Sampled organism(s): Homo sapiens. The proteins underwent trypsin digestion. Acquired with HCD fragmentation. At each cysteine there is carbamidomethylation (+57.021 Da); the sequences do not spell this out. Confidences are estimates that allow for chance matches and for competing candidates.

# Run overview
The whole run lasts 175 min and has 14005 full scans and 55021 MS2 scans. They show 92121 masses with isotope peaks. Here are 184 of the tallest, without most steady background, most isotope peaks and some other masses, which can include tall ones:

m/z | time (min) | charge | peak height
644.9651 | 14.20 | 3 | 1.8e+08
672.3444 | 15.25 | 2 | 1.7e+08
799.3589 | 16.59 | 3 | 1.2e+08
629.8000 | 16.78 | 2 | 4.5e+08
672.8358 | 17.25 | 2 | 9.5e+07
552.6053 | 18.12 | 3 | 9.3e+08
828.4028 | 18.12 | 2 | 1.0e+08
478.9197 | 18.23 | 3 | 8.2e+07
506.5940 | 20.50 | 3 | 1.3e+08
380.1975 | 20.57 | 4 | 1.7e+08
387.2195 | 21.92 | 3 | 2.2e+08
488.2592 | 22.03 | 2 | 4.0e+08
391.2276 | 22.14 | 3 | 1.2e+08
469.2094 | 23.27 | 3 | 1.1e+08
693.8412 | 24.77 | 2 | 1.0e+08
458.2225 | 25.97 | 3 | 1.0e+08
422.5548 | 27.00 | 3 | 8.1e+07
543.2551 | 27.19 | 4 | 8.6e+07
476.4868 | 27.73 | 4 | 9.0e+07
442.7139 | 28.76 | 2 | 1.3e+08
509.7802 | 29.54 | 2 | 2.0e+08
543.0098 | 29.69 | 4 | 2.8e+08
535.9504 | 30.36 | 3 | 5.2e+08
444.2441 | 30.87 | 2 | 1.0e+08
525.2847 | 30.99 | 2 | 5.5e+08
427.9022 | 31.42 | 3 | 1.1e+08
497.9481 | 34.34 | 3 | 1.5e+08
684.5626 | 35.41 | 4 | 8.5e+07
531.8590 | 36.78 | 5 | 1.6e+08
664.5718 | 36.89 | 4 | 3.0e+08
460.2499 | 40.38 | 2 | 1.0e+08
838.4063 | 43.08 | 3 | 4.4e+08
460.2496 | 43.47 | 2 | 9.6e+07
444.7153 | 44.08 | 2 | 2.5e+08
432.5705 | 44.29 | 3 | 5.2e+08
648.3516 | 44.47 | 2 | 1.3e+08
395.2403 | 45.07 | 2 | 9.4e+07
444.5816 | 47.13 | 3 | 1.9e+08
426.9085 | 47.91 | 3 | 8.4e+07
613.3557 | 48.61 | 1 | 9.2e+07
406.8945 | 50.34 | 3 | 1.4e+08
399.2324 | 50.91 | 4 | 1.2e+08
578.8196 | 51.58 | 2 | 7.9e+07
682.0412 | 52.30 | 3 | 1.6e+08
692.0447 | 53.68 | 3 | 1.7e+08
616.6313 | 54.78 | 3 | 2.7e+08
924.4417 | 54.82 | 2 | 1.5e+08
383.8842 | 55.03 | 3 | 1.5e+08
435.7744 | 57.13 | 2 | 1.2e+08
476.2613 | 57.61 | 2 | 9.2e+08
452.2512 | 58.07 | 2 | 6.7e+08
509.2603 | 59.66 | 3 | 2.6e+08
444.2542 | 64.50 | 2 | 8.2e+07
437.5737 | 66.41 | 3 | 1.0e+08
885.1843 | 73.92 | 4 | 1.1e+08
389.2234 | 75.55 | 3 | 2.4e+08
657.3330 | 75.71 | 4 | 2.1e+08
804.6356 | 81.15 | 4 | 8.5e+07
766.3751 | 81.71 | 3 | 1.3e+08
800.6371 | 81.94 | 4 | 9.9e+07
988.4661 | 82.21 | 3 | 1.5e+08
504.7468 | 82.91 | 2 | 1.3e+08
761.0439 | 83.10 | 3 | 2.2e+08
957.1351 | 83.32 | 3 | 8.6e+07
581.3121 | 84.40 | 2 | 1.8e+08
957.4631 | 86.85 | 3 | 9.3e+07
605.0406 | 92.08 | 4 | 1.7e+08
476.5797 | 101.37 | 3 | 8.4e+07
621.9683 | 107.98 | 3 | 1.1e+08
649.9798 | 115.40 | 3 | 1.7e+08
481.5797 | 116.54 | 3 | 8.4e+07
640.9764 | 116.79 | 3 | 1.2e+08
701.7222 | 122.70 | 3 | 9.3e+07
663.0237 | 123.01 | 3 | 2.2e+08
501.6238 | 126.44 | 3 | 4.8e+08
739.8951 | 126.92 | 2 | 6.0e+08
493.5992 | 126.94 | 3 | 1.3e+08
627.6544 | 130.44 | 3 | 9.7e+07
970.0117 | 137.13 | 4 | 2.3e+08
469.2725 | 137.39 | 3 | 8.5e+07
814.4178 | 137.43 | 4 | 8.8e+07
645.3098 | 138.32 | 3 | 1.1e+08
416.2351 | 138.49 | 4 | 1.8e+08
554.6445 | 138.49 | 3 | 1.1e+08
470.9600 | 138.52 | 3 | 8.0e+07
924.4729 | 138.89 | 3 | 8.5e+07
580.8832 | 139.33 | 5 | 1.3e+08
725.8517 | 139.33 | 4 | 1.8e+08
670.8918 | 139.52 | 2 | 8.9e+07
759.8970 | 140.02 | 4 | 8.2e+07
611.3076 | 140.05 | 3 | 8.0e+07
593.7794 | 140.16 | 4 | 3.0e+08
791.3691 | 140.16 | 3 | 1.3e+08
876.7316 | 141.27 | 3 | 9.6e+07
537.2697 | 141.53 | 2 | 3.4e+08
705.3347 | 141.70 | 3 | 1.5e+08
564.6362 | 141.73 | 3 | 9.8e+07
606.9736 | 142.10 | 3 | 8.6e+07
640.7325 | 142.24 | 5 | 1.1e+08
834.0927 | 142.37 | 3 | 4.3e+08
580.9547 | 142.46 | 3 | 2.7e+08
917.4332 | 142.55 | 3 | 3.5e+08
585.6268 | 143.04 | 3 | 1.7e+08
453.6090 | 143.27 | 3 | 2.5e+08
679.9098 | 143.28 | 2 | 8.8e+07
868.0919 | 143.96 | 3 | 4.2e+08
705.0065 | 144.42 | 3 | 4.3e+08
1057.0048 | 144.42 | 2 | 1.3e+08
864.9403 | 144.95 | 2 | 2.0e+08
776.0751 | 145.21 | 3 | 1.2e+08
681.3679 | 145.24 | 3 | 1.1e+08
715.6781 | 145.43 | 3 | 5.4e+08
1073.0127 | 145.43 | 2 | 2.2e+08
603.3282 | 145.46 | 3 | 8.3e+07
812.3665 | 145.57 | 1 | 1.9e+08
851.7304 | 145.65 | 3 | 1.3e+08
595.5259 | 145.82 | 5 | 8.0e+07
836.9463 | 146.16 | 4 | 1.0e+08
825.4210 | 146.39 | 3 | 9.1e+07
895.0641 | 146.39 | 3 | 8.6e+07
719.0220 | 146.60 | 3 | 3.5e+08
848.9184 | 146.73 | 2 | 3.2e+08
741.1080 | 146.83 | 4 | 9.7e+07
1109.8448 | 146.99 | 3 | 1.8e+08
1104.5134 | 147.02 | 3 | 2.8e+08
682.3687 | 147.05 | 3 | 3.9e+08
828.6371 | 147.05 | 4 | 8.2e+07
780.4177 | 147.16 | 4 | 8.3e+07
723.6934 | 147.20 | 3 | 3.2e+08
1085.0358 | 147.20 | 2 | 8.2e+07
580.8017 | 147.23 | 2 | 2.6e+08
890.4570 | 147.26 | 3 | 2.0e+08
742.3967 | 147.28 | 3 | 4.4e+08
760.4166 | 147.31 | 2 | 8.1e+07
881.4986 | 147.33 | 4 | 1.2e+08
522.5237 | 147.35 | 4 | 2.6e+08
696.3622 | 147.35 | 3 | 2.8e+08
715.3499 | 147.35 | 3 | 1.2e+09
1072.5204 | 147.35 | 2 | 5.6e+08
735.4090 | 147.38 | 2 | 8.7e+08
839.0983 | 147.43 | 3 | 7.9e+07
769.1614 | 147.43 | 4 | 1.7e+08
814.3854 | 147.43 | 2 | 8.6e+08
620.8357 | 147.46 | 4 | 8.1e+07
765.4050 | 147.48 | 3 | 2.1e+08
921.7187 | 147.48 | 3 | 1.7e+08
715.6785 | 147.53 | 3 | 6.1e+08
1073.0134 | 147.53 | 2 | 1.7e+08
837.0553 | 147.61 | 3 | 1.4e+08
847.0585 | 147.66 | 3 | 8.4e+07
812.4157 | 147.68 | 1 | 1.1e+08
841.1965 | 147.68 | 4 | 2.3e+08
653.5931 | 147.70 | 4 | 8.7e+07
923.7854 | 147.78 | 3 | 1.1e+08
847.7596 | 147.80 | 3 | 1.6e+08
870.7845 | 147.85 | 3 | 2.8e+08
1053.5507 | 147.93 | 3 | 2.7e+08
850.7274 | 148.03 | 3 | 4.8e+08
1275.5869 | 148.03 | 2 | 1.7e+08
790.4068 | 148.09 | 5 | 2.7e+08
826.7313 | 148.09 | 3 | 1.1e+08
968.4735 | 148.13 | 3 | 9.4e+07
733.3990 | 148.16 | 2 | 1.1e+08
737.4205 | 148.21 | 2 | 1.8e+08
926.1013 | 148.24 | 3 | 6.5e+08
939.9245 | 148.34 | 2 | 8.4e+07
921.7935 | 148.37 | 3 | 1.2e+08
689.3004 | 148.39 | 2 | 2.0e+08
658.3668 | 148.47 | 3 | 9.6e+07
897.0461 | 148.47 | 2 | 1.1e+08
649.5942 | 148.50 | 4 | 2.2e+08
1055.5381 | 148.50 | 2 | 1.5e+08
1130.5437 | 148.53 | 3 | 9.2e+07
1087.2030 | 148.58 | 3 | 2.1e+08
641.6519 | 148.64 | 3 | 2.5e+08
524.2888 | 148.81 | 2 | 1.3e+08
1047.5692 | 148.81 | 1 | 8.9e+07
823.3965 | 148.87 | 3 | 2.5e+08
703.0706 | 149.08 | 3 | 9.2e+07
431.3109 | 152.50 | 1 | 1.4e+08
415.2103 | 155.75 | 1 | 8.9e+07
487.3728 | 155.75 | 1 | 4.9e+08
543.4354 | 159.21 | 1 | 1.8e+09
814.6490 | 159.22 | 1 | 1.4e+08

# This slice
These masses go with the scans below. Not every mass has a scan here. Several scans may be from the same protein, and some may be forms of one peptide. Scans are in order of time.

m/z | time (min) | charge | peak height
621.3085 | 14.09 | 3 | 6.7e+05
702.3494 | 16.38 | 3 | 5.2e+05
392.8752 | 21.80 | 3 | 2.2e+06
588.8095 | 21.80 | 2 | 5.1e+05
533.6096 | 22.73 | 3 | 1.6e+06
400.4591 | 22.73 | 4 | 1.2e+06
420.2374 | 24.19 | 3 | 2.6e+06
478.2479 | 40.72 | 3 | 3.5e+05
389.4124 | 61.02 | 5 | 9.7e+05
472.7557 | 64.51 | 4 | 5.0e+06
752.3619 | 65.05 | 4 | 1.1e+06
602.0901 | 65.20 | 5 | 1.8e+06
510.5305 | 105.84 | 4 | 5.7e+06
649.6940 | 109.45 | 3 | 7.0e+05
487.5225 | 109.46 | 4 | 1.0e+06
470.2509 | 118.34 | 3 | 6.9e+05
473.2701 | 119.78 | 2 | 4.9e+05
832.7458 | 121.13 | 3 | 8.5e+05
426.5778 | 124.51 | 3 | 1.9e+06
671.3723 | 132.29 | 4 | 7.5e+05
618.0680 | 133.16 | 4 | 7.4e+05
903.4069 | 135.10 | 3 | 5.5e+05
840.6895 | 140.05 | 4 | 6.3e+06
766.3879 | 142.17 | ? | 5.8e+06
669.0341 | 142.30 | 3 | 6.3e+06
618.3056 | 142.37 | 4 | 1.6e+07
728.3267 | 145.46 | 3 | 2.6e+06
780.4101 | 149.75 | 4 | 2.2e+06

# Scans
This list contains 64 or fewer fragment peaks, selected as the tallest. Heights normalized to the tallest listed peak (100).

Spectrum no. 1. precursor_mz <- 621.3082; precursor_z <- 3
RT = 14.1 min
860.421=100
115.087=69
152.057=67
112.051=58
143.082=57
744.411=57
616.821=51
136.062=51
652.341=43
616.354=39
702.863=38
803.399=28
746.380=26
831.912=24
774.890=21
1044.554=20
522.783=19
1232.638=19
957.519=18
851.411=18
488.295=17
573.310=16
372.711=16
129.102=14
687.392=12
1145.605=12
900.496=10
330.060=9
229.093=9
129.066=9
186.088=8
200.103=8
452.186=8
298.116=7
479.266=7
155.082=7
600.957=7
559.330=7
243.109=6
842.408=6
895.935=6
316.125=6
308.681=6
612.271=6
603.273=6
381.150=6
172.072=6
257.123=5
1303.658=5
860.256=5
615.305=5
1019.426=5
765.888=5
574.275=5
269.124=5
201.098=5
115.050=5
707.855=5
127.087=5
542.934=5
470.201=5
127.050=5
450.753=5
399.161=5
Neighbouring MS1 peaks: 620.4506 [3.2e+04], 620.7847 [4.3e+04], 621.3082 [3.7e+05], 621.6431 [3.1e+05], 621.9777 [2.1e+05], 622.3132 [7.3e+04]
Peak annotations:
488.30  y5
559.33  y6 +A
616.35  y7 +G
308.68  y7 2+
687.39  y8 +A
744.41  y9 +G
372.71  y9 2+
900.50  y11 +GV
450.75  y11 2+
957.52  y12 +G
479.27  y12 2+
1044.55  y13 +S
522.78  y13 2+
1145.61  y14 +T
573.31  y14 2+
1232.64  y15 +S
616.82  y15 2+
1303.66  y16 +A
652.34  y16 2+
702.86  y17 2+ +T
746.38  y18 2+ +S
774.89  y19 2+ +G
803.40  y20 2+ +G
831.91  y21 2+ +G
860.42  y22 2+ +G
895.94  y23 2+ +A
143.08  b2 +AA
200.10  b3 +G
257.12  b4 +G
1019.43  b14
129.10  y1-H2O
765.89  y19-H2O 2+
851.41  y22-H2O 2+
612.27  b9-H2O
115.09  a2
615.31  precursor-H2O 3+
115.05  internal GG
129.07  internal AG
172.07  internal GGG
186.09  internal AGG
229.09  internal GGGG
243.11  internal AGGG
Putative peptide: AAGGGGSTASTSGGVGAGAGARGK
Estimated confidence: confident

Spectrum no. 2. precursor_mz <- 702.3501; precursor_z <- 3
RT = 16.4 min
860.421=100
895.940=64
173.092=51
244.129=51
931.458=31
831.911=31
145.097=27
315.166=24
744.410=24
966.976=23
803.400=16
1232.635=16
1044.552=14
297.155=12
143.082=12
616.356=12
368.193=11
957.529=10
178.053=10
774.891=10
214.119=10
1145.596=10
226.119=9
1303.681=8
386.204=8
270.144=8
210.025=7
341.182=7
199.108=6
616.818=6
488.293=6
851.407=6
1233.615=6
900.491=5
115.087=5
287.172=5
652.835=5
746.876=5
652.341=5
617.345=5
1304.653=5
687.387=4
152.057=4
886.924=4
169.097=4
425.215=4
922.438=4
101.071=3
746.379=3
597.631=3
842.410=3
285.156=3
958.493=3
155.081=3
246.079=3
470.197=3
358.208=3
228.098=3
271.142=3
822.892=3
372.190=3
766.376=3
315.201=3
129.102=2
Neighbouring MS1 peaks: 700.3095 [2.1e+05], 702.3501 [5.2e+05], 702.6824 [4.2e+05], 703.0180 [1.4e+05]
Relative to scan 1, this peptide measures about 243.13 Da heavier. Recurring here: scan 1's y16, y16 2+, y18 2+, y19 2+, y20 2+, y21 2+, y22 2+ and y23 2+. Shifted by that mass: scan 1's b2 to 386.20 (b5 here).
Peak annotations:
488.29  y5
616.36  y7 +GA
687.39  y8 +A
744.41  y9 +G
900.49  y11 +GV
957.53  y12 +G
1044.55  y13 +S
1145.60  y14 +T
1232.64  y15 +S
616.82  y15 2+
1303.68  y16 +A
652.34  y16 2+
746.38  y18 2+ +ST
774.89  y19 2+ +G
803.40  y20 2+ +G
831.91  y21 2+ +G
860.42  y22 2+ +G
895.94  y23 2+ +A
931.46  y24 2+ +A
966.98  y25 2+ +A
173.09  b2 +TA
244.13  b3 +A
315.17  b4 +A
386.20  b5 +A
129.10  y1-H2O
766.38  y19-NH3 2+
851.41  y22-H2O 2+
886.92  y23-H2O 2+
155.08  b2-H2O
226.12  b3-H2O
297.16  b4-H2O
368.19  b5-H2O
425.22  b6-H2O
145.10  a2
287.17  a4
358.21  a5
115.09  internal AA-CO
143.08  internal AA
214.12  internal AAA
271.14  internal AAAG
285.16  internal AAAA
746.88  y18 2+ isotope
Putative peptide: TAAAAGGGGSTASTSGGVGAGAGARGK
Estimated confidence: confident

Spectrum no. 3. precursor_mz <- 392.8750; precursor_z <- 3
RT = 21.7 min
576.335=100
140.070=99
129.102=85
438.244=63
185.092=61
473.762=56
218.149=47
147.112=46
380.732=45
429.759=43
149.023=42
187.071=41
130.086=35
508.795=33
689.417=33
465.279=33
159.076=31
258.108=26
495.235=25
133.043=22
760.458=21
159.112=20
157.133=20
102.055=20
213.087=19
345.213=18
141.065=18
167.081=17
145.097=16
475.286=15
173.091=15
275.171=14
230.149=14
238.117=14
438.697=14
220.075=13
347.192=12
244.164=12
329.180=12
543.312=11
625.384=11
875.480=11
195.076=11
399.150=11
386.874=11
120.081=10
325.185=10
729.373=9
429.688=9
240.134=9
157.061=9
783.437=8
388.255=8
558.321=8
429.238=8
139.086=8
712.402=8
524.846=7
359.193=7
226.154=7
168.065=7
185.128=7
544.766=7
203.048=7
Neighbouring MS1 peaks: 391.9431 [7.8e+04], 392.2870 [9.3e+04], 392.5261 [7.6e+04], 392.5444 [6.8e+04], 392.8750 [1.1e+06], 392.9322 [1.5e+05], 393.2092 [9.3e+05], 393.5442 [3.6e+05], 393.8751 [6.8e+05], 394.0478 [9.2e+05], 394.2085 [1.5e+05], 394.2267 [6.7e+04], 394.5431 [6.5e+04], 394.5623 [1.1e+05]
Peak annotations:
147.11  y1 +K
218.15  y2 +A
347.19  y3 +E
475.29  y4 +K
576.34  y5 +T
689.42  y6 +I
345.21  y6 2+
760.46  y7 +A
380.73  y7 2+
875.48  y8 +D
438.24  y8 2+
473.76  y9 2+ +A
129.10  y1-H2O
130.09  y1-NH3
329.18  y3-H2O
558.32  y5-H2O
429.24  y8-H2O 2+
213.09  b2-H2O
399.15  b4-H2O
102.06  a1
386.87  precursor-H2O 3+
258.11  internal ADA
359.19  internal TKE
Putative peptide: ETADAITKEAK
Estimated confidence: confident

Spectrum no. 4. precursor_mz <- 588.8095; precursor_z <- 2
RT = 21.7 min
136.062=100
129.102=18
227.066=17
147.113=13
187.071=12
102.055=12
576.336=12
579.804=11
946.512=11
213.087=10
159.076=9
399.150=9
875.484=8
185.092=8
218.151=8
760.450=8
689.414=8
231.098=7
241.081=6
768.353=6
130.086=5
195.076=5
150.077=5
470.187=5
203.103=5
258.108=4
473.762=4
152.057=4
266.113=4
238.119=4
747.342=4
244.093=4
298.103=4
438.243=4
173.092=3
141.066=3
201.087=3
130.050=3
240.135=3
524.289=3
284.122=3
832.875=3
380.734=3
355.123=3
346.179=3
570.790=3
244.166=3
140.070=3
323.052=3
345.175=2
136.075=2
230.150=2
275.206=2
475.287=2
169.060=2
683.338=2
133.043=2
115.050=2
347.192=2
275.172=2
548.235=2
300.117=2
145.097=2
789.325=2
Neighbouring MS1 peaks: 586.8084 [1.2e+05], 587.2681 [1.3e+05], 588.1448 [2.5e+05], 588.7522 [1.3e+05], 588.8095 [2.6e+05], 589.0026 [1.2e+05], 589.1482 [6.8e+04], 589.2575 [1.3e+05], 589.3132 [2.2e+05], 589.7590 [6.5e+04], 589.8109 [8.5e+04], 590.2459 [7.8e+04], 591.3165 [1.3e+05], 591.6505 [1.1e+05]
The same neutral mass as scan 3, at another charge and at about the same time. Shared peaks include that scan's y4, y5, y6, y7, y7 2+, y8, y8 2+ and y9 2+.
Peak annotations:
147.11  y1 +K
218.15  y2 +A
347.19  y3 +E
475.29  y4 +K
576.34  y5 +T
689.41  y6 +I
760.45  y7 +A
380.73  y7 2+
875.48  y8 +D
438.24  y8 2+
946.51  y9 +A
473.76  y9 2+
524.29  y10 2+ +T
231.10  b2 +ET
129.10  y1-H2O
130.09  y1-NH3
213.09  b2-H2O
284.12  b3-H2O
399.15  b4-H2O
470.19  b5-H2O
102.06  a1
203.10  a2
579.80  precursor-H2O 2+
258.11  internal ADA
Putative peptide: ETADAITKEAK
Estimated confidence: confident

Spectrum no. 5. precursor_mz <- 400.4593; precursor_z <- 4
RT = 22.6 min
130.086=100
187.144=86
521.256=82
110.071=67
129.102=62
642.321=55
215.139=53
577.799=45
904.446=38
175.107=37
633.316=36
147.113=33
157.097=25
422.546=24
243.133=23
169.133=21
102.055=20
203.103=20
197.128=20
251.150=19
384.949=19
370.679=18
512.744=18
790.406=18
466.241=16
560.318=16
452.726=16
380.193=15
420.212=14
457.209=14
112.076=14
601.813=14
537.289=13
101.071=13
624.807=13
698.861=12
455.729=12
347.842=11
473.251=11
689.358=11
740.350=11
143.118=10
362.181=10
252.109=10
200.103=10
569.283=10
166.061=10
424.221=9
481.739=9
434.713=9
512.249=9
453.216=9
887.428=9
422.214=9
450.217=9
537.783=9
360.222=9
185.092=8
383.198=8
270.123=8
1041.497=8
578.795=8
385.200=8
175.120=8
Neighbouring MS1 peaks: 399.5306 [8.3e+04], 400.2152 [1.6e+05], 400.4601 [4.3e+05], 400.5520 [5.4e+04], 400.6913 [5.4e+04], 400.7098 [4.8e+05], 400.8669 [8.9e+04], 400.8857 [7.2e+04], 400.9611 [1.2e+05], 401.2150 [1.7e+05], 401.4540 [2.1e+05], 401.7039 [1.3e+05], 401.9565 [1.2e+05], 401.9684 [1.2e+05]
Peak annotations:
147.11  y1 +K
560.32  y4 +ERQ
689.36  y5 +E
790.41  y6 +T
904.45  y7 +N
452.73  y7 2+
1041.50  y8 +H
521.26  y8 2+
347.84  y8 3+
577.80  y9 2+ +I
642.32  y10 2+ +E
698.86  y11 2+ +L
466.24  y11 3+
203.10  b2 +TT
455.73  b8 2+
129.10  y1-H2O
130.09  y1-NH3
887.43  y7-NH3
512.25  y8-H2O 2+
512.74  y8-NH3 2+
569.28  y9-NH3 2+
633.32  y10-H2O 2+
185.09  b2-H2O
175.11  a2
187.14  internal TL-CO
197.13  internal TL-H2O
215.14  internal TL
243.13  internal LE
251.15  internal IH
252.11  internal HN
362.18  internal EIH-H2O
380.19  internal EIH
101.07  imm(Q)
102.06  imm(E)
110.07  imm(H)
Putative peptide: TTLEIHNTEERQK
Estimated confidence: confident

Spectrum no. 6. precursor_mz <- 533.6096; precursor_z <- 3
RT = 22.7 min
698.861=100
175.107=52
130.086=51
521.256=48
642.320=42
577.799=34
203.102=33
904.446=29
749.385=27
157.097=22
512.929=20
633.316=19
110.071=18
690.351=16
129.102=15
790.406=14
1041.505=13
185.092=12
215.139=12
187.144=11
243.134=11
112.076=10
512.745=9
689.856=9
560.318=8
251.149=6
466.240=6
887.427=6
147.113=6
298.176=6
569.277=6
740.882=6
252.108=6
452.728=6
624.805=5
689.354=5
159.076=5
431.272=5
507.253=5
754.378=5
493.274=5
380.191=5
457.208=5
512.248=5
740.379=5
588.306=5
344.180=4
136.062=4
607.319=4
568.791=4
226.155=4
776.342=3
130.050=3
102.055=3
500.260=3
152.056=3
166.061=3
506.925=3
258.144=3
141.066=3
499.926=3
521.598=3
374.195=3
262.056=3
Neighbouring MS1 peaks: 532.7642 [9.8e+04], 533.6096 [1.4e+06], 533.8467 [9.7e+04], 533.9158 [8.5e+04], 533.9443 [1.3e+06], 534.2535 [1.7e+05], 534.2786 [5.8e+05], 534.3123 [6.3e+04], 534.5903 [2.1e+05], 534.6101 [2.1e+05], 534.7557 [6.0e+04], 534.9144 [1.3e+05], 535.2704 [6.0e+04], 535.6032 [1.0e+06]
The same neutral mass as scan 5, in a different charge state and at about the same time. The peaks in common include that scan's y6, y7, y7 2+, y8, y8 2+, y9 2+, y10 2+ and y11 2+.
Peak annotations:
147.11  y1 +K
431.27  y3 +RQ
560.32  y4 +E
689.35  y5 +E
790.41  y6 +T
904.45  y7 +N
452.73  y7 2+
1041.51  y8 +H
521.26  y8 2+
577.80  y9 2+ +I
642.32  y10 2+ +E
698.86  y11 2+ +L
749.39  y12 2+ +T
499.93  y12 3+
203.10  b2 +TT
129.10  y1-H2O
130.09  y1-NH3
258.14  y2-NH3
887.43  y7-NH3
512.25  y8-H2O 2+
512.75  y8-NH3 2+
568.79  y9-H2O 2+
633.32  y10-H2O 2+
689.86  y11-H2O 2+
690.35  y11-NH3 2+
740.38  y12-H2O 2+
185.09  b2-H2O
298.18  b3-H2O
175.11  a2
187.14  internal TL-CO
215.14  internal TL
243.13  internal LE
251.15  internal IH
252.11  internal HN
344.18  internal TLE
380.19  internal EIH
466.24  internal IHNT
493.27  internal LEIH
102.06  imm(E)
110.07  imm(H)
500.26  y12 3+ isotope
740.88  y12-H2O 2+ isotope
Putative peptide: TTLEIHNTEERQK
Estimated confidence: confident

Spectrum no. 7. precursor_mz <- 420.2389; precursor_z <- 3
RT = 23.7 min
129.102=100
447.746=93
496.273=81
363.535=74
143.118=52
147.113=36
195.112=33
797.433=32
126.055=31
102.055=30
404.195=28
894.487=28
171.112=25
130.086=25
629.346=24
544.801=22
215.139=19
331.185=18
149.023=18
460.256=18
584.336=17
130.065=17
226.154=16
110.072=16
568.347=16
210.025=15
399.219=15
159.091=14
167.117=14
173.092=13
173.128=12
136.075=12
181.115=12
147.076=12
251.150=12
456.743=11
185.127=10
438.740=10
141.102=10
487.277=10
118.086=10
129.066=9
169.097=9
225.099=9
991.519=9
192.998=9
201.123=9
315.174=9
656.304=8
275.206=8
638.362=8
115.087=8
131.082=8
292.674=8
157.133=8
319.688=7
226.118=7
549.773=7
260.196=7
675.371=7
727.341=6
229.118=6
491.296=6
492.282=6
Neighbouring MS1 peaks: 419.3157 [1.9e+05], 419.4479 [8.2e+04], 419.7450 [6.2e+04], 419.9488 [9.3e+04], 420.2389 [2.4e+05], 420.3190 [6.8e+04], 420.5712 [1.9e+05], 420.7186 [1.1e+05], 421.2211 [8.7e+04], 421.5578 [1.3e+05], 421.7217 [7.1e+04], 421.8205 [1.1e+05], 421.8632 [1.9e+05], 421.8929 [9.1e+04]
Peak annotations:
147.11  y1 +K
404.20  y3 +PC
629.35  y5 +PK
315.17  y5 2+
797.43  y7 +PA
399.22  y7 2+
894.49  y8 +P
447.75  y8 2+
496.27  y9 2+ +P
331.19  y9 3+
544.80  y10 2+ +P
363.54  y10 3+
171.11  b2 +VA
129.10  y1-H2O
130.09  y1-NH3
143.12  a2
460.26  internal PPPPA
491.30  internal PPAPK
Putative peptide: VAPPPPAPKPCK
Estimated confidence: confident

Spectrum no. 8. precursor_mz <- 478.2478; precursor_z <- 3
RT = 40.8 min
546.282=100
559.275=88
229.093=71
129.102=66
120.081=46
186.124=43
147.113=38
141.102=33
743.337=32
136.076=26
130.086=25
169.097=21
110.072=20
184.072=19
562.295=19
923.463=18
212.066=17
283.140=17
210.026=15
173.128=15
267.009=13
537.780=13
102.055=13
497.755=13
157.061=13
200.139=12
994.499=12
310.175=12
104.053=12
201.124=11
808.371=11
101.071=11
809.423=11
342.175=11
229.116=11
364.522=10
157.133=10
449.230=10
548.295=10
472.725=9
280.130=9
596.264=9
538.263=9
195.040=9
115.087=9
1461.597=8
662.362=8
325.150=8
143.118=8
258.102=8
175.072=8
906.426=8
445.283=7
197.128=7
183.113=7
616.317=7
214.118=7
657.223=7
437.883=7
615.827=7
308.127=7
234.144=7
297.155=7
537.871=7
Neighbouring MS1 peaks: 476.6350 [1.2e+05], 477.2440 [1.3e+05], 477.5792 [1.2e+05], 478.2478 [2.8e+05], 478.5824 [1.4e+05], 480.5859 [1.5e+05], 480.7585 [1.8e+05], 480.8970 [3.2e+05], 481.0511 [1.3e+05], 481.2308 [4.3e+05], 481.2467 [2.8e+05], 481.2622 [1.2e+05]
Peak annotations:
147.11  y1 +K
662.36  y6
809.42  y7 +F
923.46  y8 +N
994.50  y9 +A
497.76  y9 2+
546.28  y10 2+ +P
364.52  y10 3+
229.09  b2 +NN
342.18  b3 +I
129.10  y1-H2O
130.09  y1-NH3
906.43  y8-NH3
212.07  b2-NH3
325.15  b3-NH3
283.14  internal PAN
120.08  imm(F)
Putative peptide: NNIPANFTRSGNK
Estimated confidence: confident

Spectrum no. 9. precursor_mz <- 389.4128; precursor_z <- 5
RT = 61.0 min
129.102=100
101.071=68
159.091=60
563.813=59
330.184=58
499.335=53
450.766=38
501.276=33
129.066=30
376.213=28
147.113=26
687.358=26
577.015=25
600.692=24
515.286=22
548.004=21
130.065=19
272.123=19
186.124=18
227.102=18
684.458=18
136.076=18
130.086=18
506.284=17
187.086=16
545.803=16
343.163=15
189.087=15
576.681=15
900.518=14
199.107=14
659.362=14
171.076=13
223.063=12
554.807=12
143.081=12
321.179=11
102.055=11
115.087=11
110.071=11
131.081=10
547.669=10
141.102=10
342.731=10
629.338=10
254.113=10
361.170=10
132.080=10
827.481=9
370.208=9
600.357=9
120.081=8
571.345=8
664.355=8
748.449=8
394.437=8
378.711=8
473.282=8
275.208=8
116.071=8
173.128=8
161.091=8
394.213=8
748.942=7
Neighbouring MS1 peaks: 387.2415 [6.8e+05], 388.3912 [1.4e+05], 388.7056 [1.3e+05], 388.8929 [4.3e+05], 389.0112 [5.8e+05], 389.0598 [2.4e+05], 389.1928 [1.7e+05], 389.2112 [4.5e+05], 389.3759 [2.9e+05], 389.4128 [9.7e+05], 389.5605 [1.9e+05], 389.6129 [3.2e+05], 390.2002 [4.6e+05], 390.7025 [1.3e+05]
Peak annotations:
147.11  y1 +K
499.34  y4 +PRV
684.46  y6 +GK
342.73  y6 2+
900.52  y8 +SE
450.77  y8 2+
515.29  y9 2+ +E
563.81  y10 2+ +P
376.21  y10 3+
129.07  b2 +GA
629.34  b7
129.10  y1-H2O
130.09  y1-NH3
506.28  y9-H2O 2+
554.81  y10-H2O 2+
101.07  a2
102.06  imm(E)
159.09  imm(W)
Putative peptide: GAGSRLSWPESEGKPRVK isolated at M+2
Estimated confidence: fairly confident

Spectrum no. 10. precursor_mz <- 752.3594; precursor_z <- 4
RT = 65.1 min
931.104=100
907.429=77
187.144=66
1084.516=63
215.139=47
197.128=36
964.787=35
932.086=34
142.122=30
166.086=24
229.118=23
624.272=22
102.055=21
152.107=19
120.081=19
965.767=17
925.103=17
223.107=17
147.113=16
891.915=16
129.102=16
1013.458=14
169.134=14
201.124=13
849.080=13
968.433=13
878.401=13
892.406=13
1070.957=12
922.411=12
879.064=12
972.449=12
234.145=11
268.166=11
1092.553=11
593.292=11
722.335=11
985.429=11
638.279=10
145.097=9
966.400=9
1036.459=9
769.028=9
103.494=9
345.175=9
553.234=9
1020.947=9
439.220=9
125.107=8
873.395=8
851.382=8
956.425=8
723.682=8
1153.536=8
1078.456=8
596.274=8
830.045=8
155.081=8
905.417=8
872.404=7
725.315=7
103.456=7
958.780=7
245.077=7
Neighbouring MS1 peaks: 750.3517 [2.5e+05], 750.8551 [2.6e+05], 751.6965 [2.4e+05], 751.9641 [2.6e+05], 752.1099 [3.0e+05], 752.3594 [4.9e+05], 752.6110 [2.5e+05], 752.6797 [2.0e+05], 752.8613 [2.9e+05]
Peak annotations:
147.11  y1 +K
439.22  y3 +YE
1092.55  y9
907.43  y16 2+
1084.52  y19 2+ +PQE
769.03  y20 3+ +H
878.40  y23 3+ +EQA
931.10  y25 3+ +AS
964.79  y26 3+ +T
215.14  b2 +LT
129.10  y1-H2O
197.13  b2-H2O
268.17  b3-H2O
187.14  a2
201.12  internal LS
102.06  imm(E)
Putative peptide: LTASEQAHPQEPAESAHEPRLSAEYEK isolated at M+1
Estimated confidence: fairly confident

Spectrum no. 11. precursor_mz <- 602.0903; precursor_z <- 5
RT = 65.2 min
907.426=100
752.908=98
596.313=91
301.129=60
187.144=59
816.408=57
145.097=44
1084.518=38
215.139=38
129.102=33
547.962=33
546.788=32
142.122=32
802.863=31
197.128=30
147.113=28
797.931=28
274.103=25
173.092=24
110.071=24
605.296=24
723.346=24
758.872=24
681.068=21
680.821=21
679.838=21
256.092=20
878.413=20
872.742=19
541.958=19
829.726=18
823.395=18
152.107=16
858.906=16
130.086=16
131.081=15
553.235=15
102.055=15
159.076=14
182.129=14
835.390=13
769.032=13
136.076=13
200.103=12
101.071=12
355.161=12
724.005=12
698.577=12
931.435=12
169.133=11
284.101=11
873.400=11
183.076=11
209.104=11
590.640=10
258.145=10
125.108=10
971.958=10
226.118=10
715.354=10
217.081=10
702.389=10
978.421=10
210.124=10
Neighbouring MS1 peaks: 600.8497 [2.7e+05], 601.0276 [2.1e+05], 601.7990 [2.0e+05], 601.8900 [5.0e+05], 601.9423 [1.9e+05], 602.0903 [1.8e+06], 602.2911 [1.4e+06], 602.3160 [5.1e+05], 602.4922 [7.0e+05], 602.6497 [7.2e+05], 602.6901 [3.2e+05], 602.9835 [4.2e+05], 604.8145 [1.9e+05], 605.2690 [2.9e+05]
Peak annotations:
147.11  y1 +K
546.79  y9 2+
679.84  y11 2+ +HE
715.35  y12 2+ +A
758.87  y13 2+ +S
823.40  y14 2+ +E
858.91  y15 2+ +A
907.43  y16 2+ +P
605.30  y16 3+
971.96  y17 2+ +E
1084.52  y19 2+ +PQ
723.35  y19 3+
769.03  y20 3+ +H
835.39  y22 3+ +QA
878.41  y23 3+ +E
215.14  b2 +LT
680.82  b13 2+
129.10  y1-H2O
130.09  y1-NH3
258.15  y2-H2O
197.13  b2-H2O
187.14  a2
355.16  internal PQE
101.07  imm(Q)
102.06  imm(E)
110.07  imm(H)
136.08  imm(Y)
Putative peptide: LTASEQAHPQEPAESAHEPRLSAEYEK isolated at M+1
Estimated confidence: confident

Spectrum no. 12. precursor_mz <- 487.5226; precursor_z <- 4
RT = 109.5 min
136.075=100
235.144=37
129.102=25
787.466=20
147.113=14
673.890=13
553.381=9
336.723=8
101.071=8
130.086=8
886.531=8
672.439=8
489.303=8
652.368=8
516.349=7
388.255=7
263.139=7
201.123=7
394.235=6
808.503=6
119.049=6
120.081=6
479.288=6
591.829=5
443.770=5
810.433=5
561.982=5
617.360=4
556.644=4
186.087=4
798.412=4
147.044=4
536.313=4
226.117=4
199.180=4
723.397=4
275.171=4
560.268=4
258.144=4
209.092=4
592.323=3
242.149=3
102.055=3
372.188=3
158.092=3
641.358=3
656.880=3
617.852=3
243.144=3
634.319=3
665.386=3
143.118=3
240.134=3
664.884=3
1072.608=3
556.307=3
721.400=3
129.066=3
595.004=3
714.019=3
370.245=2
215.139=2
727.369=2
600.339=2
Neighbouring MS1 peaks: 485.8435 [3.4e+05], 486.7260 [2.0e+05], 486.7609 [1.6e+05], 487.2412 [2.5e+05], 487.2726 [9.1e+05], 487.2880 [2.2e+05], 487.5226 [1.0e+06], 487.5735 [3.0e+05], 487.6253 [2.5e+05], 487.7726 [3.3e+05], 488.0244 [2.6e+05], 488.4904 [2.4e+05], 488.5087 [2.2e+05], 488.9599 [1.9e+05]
Peak annotations:
147.11  y1 +K
275.17  y2 +Q
388.26  y3 +L
787.47  y7
394.24  y7 2+
886.53  y8 +V
443.77  y8 2+
810.43  y15 2+
215.14  b2 +TI
129.10  y1-H2O
130.09  y1-NH3
258.14  y2-NH3
370.25  y3-H2O
101.07  imm(Q)
102.06  imm(E)
120.08  imm(F)
Putative peptide: TILGTMPAFEVSLQALQK
Estimated confidence: fairly confident

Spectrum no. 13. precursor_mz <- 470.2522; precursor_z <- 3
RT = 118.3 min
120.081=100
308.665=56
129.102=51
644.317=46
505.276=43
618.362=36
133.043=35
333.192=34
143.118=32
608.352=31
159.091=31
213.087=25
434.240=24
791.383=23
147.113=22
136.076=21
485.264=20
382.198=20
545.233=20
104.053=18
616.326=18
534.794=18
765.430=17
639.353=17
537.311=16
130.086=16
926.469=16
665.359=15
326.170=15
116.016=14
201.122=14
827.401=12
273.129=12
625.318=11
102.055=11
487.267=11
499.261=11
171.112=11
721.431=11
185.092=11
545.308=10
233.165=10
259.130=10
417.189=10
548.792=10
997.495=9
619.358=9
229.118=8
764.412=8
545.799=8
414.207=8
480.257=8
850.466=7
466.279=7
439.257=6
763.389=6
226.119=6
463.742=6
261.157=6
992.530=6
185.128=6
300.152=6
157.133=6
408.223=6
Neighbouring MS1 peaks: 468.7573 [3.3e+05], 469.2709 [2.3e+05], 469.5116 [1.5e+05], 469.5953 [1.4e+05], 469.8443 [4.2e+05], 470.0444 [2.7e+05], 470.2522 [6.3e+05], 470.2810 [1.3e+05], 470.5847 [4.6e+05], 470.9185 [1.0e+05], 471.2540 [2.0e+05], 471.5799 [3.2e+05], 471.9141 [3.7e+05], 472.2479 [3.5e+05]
Peak annotations:
147.11  y1 +K
333.19  y2 +W
434.24  y3 +T
505.28  y4 +A
618.36  y5 +L
765.43  y6 +F
639.35  y10 2+
417.19  b3 +MER
273.13  b4 2+ +Q
644.32  b5 +V
791.38  b6 +F
129.10  y1-H2O
130.09  y1-NH3
487.27  y4-H2O
616.33  a5
763.39  a6
414.21  internal ERQ
102.06  imm(E)
104.05  imm(M)
120.08  imm(F)
159.09  imm(W)
Putative peptide: MERQVFLATWK
Estimated confidence: confident

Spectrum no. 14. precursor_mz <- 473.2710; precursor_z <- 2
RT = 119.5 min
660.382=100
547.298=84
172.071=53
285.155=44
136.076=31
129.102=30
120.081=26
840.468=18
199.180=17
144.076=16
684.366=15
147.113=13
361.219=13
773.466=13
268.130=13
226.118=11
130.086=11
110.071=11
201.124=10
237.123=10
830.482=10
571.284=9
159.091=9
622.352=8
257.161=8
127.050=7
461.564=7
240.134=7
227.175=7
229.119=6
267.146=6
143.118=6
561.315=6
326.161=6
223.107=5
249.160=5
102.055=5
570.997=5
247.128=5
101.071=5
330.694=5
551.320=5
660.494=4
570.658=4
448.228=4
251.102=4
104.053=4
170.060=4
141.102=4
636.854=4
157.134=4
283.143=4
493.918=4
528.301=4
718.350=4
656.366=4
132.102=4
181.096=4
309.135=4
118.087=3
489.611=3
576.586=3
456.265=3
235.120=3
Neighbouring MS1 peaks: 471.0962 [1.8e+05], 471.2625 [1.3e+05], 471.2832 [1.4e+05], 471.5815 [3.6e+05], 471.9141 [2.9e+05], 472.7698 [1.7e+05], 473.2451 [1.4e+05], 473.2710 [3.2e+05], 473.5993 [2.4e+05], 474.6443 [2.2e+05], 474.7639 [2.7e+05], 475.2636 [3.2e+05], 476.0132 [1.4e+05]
Peak annotations:
118.09  y1 +V
361.22  y3 +RS
547.30  y4 +W
660.38  y5 +I
330.69  y5 2+
773.47  y6 +L
830.48  y7 +G
172.07  b2 +NG
285.16  b3 +L
267.15  b3-H2O
268.13  b3-NH3
144.08  a2
257.16  a3
199.18  internal LI-CO
227.18  internal LI
159.09  imm(W)
Putative peptide: NGLIWRSV isolated at M+1
Estimated confidence: confident

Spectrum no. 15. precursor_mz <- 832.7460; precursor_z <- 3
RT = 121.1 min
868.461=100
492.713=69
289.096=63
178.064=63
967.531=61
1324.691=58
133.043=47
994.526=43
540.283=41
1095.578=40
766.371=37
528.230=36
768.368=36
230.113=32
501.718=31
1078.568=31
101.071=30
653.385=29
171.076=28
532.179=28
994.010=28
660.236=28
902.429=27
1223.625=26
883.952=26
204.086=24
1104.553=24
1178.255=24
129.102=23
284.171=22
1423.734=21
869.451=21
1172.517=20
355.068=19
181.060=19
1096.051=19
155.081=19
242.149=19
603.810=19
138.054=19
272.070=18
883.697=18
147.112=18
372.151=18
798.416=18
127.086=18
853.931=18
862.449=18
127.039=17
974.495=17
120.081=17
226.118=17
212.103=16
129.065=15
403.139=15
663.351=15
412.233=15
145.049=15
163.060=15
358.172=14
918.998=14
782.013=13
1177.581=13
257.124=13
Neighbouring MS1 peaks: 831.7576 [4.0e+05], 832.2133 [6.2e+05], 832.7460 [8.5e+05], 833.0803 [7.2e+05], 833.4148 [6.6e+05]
Peak annotations:
147.11  y1 +K
284.17  y2 +H
412.23  y3 +Q
540.28  y4 +Q
653.39  y5 +I
868.46  y7 +SQ
967.53  y8 +V
1095.58  y9 +Q
1223.63  y10 +Q
1324.69  y11 +T
798.42  y14 2+ +TAV
862.45  y15 2+ +Q
919.00  y16 2+ +L
1104.55  y19 2+ +NEQ
289.10  b2 +CQ
403.14  b3 +N
532.18  b4 +E
660.24  b5 +Q
1172.52  b10
129.10  y1-H2O
1078.57  y9-NH3
603.81  y10-NH3 2+
853.93  y15-NH3 2+
1096.05  y19-NH3 2+
272.07  b2-NH3
133.04  a1
212.10  internal QT-H2O
230.11  internal QT
242.15  internal QL
257.12  internal QQ
358.17  internal TQQ
372.15  internal QNE
101.07  imm(Q)
Putative peptide: CQNEQLQTAVTQQVSQIQQHK
Estimated confidence: confident

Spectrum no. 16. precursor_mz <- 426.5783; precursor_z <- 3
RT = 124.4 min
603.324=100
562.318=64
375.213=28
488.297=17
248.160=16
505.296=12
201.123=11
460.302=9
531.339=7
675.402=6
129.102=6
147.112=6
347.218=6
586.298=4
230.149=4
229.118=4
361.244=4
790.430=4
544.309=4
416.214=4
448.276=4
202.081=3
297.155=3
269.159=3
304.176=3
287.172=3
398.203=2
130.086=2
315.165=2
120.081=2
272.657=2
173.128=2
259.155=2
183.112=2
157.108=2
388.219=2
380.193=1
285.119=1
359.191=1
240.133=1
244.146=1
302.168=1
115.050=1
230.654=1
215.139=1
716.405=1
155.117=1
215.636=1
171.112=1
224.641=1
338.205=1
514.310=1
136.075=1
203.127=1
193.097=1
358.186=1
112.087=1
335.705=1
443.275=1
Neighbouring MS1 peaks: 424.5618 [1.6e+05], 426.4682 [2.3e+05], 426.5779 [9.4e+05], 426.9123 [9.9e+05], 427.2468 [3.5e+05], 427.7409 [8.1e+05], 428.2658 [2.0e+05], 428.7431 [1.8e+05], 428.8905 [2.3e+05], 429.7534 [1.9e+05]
Peak annotations:
147.11  y1 +K
248.16  y2 +T
361.24  y3 +L
448.28  y4 +S
224.64  y4 2+
505.30  y5 +G
562.32  y6 +G
675.40  y7 +I
338.21  y7 2+
790.43  y8 +D
304.18  b2 +RF
375.21  b3 +A
488.30  b4 +I
603.32  b5 +D
302.17  b5 2+
716.41  b6 +I
129.10  y1-H2O
130.09  y1-NH3
230.15  y2-H2O
215.64  y4-H2O 2+
244.15  y5-H2O 2+
544.31  y6-H2O
272.66  y6-H2O 2+
358.19  b3-NH3
586.30  b5-NH3
347.22  a3
460.30  a4
115.05  internal GG
171.11  internal IG
173.13  internal SL-CO
183.11  internal SL-H2O
201.12  internal SL
202.08  internal GGS
215.14  internal LT
229.12  internal ID
315.17  internal IGGS
359.19  internal GSLT
112.09  imm(R-NH3)
120.08  imm(F)
Putative peptide: RFAIDIGGSLTK
Estimated confidence: confident

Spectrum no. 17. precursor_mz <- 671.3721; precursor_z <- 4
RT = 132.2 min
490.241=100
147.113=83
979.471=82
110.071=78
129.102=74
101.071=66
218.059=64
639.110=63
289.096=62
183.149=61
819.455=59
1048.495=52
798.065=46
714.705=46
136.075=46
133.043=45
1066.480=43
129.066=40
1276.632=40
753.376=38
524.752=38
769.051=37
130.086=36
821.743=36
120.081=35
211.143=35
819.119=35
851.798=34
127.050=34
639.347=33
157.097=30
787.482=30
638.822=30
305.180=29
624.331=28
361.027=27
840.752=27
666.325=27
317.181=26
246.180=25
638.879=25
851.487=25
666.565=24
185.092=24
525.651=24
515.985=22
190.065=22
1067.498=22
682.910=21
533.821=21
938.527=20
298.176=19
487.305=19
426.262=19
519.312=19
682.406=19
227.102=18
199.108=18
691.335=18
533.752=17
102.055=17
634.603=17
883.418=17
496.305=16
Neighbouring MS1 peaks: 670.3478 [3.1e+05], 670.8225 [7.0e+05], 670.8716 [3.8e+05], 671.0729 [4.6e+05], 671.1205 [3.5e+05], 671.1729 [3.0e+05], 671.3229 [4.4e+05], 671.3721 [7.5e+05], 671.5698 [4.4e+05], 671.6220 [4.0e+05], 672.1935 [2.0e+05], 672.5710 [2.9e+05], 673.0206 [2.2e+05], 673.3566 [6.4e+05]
Peak annotations:
147.11  y1 +K
305.18  y3 +SA
624.33  y6 +GYV
753.38  y7 +E
979.47  y9 +PE
490.24  y9 2+
533.75  y10 2+ +S
1276.63  y12 +PL
638.82  y12 2+
819.12  y24 3+
129.07  b2 +GA
851.49  b18 2+
129.10  y1-H2O
130.09  y1-NH3
1048.50  y10-H2O
524.75  y10-H2O 2+
101.07  a2
298.18  internal PLS
102.06  imm(E)
136.08  imm(Y)
819.46  y24 3+ isotope
Putative peptide: GAPSGTVRIGVAKPLPLSPEEGYVSAK isolated at M+2
Estimated confidence: fairly confident

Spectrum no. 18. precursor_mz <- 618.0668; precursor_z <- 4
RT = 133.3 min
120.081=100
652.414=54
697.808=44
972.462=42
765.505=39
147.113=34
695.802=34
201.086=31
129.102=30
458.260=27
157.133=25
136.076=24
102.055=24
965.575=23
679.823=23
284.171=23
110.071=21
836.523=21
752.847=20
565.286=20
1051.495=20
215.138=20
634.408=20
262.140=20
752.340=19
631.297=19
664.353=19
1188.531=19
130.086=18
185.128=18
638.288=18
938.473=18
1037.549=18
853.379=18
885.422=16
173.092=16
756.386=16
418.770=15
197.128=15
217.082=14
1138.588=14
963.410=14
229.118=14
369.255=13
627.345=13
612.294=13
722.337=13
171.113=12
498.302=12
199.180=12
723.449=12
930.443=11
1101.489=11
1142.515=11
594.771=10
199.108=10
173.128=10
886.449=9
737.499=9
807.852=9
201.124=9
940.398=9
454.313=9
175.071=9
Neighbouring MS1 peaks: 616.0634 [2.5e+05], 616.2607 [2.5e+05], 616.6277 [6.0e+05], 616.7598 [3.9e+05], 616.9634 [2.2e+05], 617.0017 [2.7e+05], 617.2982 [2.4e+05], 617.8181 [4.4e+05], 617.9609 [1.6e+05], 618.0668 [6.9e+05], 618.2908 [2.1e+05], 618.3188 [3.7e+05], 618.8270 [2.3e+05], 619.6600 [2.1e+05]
Peak annotations:
147.11  y1 +K
284.17  y2 +H
498.30  y4 +TL
627.35  y5 +E
756.39  y6 +E
885.42  y7 +E
972.46  y8 +S
1188.53  y10 +SE
594.77  y10 2+
638.29  y11 2+ +S
695.80  y12 2+ +D
752.34  y13 2+ +L
454.31  b4
652.41  b6 +PT
418.77  b8 2+ +LA
965.58  b9 +E
129.10  y1-H2O
130.09  y1-NH3
807.85  y14-H2O 2+
634.41  b6-H2O
199.18  a2
102.06  imm(E)
110.07  imm(H)
752.85  y13 2+ isotope
Putative peptide: LLRAPTLAELDSSESEEETLHK isolated at M+1
Estimated confidence: confident

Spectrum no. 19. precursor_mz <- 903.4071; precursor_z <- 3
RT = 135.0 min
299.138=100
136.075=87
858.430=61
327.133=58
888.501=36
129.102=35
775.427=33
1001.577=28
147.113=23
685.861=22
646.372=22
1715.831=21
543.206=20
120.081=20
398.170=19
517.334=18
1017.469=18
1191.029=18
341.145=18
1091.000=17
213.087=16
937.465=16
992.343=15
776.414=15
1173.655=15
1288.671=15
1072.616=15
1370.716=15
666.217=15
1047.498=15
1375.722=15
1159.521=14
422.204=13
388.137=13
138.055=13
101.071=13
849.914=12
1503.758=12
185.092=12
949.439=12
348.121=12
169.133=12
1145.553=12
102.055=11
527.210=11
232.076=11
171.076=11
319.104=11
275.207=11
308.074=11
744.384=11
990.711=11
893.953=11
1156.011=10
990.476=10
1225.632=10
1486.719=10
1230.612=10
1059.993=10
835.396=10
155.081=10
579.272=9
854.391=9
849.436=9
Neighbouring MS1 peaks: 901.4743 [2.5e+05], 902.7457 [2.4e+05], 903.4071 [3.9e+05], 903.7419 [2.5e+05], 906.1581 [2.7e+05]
Peak annotations:
147.11  y1 +K
275.21  y2 +K
517.33  y4 +EL
646.37  y5 +E
775.43  y6 +E
888.50  y7 +L
1001.58  y8 +L
1072.62  y9 +A
1173.66  y10 +T
1288.67  y11 +D
1375.72  y12 +S
1503.76  y13 +Q
1715.83  y15 +PD
858.43  y15 2+
937.47  y17 2+ +AS
1017.47  y18 2+ +C
1091.00  y19 2+ +M[Oxidation]
1191.03  y21 2+ +AE
327.13  b2 +YY
398.17  b3 +A
527.21  b4 +E
992.34  b8
129.10  y1-H2O
849.44  y15-H2O 2+
849.91  y15-NH3 2+
299.14  a2
185.09  internal SP
213.09  internal PD
232.08  internal CA
308.07  internal M[Oxidation]C
319.10  internal CAS
341.15  internal PDQ
348.12  internal AEM[Oxidation]
101.07  imm(Q)
102.06  imm(E)
136.08  imm(Y)
Putative peptide: YYAEM[Oxidation]CASPDQSDTALLEEELKK isolated at M+1
Estimated confidence: confident

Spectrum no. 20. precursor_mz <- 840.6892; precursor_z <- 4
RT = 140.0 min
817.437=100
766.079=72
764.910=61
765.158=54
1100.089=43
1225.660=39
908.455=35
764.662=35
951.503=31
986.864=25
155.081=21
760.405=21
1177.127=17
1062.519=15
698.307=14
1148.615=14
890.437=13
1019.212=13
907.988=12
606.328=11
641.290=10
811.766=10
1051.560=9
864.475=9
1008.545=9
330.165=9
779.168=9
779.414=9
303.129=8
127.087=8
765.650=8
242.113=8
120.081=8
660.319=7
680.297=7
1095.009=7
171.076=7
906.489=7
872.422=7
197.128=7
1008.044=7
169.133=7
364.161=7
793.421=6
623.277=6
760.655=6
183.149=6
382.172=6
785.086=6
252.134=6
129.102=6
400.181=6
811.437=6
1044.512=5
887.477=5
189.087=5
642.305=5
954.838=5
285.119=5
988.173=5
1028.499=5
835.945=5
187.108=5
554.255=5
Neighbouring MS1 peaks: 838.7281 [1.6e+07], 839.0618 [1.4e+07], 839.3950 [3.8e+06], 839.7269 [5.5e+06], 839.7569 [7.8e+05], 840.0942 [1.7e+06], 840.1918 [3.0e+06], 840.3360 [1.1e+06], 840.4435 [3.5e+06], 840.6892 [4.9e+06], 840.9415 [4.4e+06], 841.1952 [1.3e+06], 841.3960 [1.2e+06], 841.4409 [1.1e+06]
Peak annotations:
864.48  y17 2+
907.99  y18 2+ +S
951.50  y19 2+ +S
1008.04  y20 2+ +L
1051.56  y21 2+ +S
1100.09  y22 2+ +P
1148.62  y23 2+ +P
766.08  y23 3+
1177.13  y24 2+ +G
785.09  y24 3+
1225.66  y25 2+ +P
817.44  y25 3+
887.48  y27 3+ +PL
906.49  y28 3+ +G
986.86  y31 3+ +PGS
1019.21  y32 3+ +P
189.09  b2 +ST
303.13  b4 +GG
400.18  b5 +P
554.26  b7 +PG
641.29  b8 +S
698.31  b9 +G
908.46  b11 +PL
1062.52  b13 +PG
129.10  y1-H2O
171.08  b2-H2O
285.12  b4-H2O
382.17  b5-H2O
623.28  b8-H2O
680.30  b9-H2O
890.44  b11-H2O
1044.51  b13-H2O
127.09  internal GP-CO
155.08  internal GP
242.11  internal PGS
252.13  internal GPP
1008.55  y20 2+ isotope
Putative peptide: STGGPPGSGPLPGPPSLSSGSGSRELLGAELRASPK isolated at M+2
Estimated confidence: fairly confident

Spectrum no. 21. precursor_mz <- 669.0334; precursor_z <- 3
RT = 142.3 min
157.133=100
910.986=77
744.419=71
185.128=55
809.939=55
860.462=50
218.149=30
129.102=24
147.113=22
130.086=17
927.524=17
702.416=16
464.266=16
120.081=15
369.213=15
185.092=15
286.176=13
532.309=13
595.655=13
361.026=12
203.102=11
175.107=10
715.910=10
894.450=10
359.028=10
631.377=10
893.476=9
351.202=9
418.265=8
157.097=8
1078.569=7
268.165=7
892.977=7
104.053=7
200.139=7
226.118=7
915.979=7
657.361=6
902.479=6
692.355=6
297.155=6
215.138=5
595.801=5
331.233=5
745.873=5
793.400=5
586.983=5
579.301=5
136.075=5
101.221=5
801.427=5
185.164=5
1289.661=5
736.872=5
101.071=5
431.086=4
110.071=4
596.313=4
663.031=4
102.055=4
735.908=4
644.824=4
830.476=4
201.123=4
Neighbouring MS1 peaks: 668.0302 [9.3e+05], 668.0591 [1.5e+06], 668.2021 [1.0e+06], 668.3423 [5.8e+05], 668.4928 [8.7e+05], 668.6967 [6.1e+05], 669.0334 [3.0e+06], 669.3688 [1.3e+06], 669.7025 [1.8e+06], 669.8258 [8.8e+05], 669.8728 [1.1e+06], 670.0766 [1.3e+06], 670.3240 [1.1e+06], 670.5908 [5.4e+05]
Peak annotations:
147.11  y1 +K
218.15  y2 +A
331.23  y3 +I
418.27  y4 +S
532.31  y5 +N
631.38  y6 +V
702.42  y7 +A
830.48  y8 +Q
927.52  y9 +P
464.27  y9 2+
715.91  y13 2+
744.42  y14 2+ +G
809.94  y15 2+ +M
860.46  y16 2+ +T
910.99  y17 2+ +T
185.13  b2 +AL
286.18  b3 +T
1078.57  b10
129.10  y1-H2O
130.09  y1-NH3
200.14  y2-H2O
201.12  y2-NH3
735.91  y14-NH3 2+
801.43  y15-NH3 2+
902.48  y17-NH3 2+
268.17  b3-H2O
369.21  b4-H2O
157.13  a2
663.03  precursor-H2O 3+
157.10  internal SP-CO
175.11  internal TT-CO
185.09  internal SP
203.10  internal TT
215.14  internal LT
226.12  internal PQ
297.16  internal PQA
101.07  imm(Q)
104.05  imm(M)
120.08  imm(F)
Putative peptide: ALTTMGFRLSPQAVNSIAK
Estimated confidence: confident

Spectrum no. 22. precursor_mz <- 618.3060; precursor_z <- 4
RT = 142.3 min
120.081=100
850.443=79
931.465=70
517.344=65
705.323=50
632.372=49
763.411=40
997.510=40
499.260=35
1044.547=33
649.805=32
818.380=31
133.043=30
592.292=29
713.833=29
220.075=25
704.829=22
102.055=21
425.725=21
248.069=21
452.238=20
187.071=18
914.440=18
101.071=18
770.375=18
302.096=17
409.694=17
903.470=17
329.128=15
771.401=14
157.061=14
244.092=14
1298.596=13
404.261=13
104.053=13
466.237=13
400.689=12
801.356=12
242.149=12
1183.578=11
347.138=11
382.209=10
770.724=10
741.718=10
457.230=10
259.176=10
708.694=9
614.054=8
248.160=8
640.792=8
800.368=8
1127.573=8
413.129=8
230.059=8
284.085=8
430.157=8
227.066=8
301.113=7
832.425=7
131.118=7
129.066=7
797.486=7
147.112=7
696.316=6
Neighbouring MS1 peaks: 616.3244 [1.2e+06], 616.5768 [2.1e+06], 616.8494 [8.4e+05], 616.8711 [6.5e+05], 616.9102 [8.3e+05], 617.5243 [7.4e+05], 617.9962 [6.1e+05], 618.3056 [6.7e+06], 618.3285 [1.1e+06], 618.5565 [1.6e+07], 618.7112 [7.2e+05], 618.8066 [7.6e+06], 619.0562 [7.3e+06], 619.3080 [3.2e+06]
Peak annotations:
147.11  y1 +K
248.16  y2 +T
404.26  y3 +R
517.34  y4 +L
259.18  y4 2+
632.37  y5 +D
763.41  y6 +M
382.21  y6 2+
850.44  y7 +S
425.73  y7 2+
997.51  y8 +F
499.26  y8 2+
1183.58  y10 +GE
592.29  y10 2+
1298.60  y11 +D
649.81  y11 2+
713.83  y12 2+ +Q
770.38  y13 2+ +L
708.69  y18 3+
741.72  y19 3+ +V
770.72  y20 3+ +S
248.07  b2 +CS
347.14  b3 +V
818.38  b7
409.69  b7 2+
931.47  b8 +L
466.24  b8 2+
1044.55  b9 +L
832.43  y7-H2O
704.83  y12-H2O 2+
705.32  y12-NH3 2+
230.06  b2-H2O
329.13  b3-H2O
800.37  b7-H2O
801.36  b7-NH3
400.69  b7-H2O 2+
914.44  b8-NH3
457.23  b8-H2O 2+
133.04  a1
220.08  a2
903.47  a8
614.05  precursor-NH3 4+
187.07  internal GE
242.15  internal LQ
244.09  internal QD
284.09  internal DGE-H2O
301.11  internal QDG
302.10  internal DGE
430.16  internal QDGE
101.07  imm(Q)
102.06  imm(E)
104.05  imm(M)
120.08  imm(F)
Putative peptide: CSVIRDSLLQDGEFSMDLRTK
Estimated confidence: confident

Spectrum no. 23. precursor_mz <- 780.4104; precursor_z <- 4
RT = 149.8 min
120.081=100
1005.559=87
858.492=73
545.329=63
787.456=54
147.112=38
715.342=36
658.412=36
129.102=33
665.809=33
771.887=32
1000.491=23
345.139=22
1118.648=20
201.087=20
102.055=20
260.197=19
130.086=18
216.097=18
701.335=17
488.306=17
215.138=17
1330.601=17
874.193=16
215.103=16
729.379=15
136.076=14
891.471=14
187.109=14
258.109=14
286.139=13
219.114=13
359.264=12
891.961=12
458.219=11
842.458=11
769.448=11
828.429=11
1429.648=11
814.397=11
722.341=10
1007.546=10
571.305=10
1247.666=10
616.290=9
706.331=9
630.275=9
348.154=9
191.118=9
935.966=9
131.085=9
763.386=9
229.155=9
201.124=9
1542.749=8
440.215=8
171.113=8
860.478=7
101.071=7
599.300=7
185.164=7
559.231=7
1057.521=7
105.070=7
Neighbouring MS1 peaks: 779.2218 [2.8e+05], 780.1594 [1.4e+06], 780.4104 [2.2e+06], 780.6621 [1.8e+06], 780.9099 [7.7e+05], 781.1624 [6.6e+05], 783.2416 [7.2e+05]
Peak annotations:
147.11  y1 +K
891.47  y8
1247.67  y11 +QLN[Deamidated]
559.23  b5
630.28  b6 +A
1000.49  b9 +ELK
1542.75  b14
771.89  b14 2+
828.43  b15 2+ +L
129.10  y1-H2O
130.09  y1-NH3
763.39  b14-NH3 2+
101.07  imm(Q)
102.06  imm(E)
Putative peptide: DSEQVAELKQELATLKSQLN[Deamidated]SQSVEITK isolated at M+1
Estimated confidence: doubtful
Other candidates: DSEQVAELKQELATLKSQLNSQSVEITK isolated at M+2 (doubtful); DSEQVAELKQELATLKSQ[Deamidated]LNSQSVEITK isolated at M+1 (doubtful)
The 1 Da shift has two readings: isotope or deamidation.

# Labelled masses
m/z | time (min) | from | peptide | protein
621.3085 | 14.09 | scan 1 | AAGGGGSTASTSGGVGAGAGARGK | AGAP2
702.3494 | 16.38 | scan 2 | TAAAAGGGGSTASTSGGVGAGAGARGK | AGAP2
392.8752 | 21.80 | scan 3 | ETADAITKEAK | REEP5
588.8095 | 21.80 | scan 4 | ETADAITKEAK | REEP5
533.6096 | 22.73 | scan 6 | TTLEIHNTEERQK | PTPN9
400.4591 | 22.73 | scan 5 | TTLEIHNTEERQK | PTPN9
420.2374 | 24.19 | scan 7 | VAPPPPAPKPCK | AGAP2
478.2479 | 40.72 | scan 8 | NNIPANFTRSGNK | FYTTD1
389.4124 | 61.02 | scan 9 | GAGSRLSWPESEGKPRVK isolated at M+2 | AGAP2
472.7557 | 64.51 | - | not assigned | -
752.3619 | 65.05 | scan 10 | LTASEQAHPQEPAESAHEPRLSAEYEK isolated at M+1 | AKAP12
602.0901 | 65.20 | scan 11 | LTASEQAHPQEPAESAHEPRLSAEYEK isolated at M+1 | AKAP12
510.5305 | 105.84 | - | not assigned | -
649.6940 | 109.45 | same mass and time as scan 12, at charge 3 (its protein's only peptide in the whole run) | TILGTMPAFEVSLQALQK | APOB (rests on one peptide)
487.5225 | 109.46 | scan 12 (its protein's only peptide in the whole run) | TILGTMPAFEVSLQALQK | APOB (rests on one peptide)
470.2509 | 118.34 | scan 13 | MERQVFLATWK | AP2B1
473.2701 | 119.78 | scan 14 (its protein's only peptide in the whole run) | NGLIWRSV isolated at M+1 | PGM2L1 (rests on one peptide)
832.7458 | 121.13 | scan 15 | CQNEQLQTAVTQQVSQIQQHK | USO1
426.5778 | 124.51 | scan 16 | RFAIDIGGSLTK | PANK4
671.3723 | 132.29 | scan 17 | GAPSGTVRIGVAKPLPLSPEEGYVSAK isolated at M+2 | MPDZ
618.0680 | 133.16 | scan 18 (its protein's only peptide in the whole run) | LLRAPTLAELDSSESEEETLHK isolated at M+1 | SPIRE1 (rests on one peptide)
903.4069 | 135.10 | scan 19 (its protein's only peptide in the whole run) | YYAEM[Oxidation]CASPDQSDTALLEEELKK isolated at M+1 | PGM2L1 (rests on one peptide)
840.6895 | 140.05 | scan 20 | STGGPPGSGPLPGPPSLSSGSGSRELLGAELRASPK isolated at M+2 | AGAP2
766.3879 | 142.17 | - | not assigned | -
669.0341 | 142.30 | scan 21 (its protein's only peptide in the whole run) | ALTTMGFRLSPQAVNSIAK | SRI (rests on one peptide)
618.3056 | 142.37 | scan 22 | CSVIRDSLLQDGEFSMDLRTK | PFN1
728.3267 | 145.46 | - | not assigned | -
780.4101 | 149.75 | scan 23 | DSEQVAELKQELATLKSQLN[Deamidated]SQSVEITK isolated at M+1 (only a guess) | USO1, if the peptide is right

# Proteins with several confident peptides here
- Scans 1, 2, 7, 9 and 20: 5 peptides of Arf-GAP with GTPase, ANK repeat and PH domain-containing protein 2 (AGAP2, Q99490). These scans cover residues 180-191, 205-222, 239-265 and 355-390 of its 1192 residues.
- Scans 14 and 19: 2 peptides of Glucose 1,6-bisphosphate synthase (PGM2L1, Q6PCE3). These scans cover residues 578-600 and 615-622 of its 622 residues.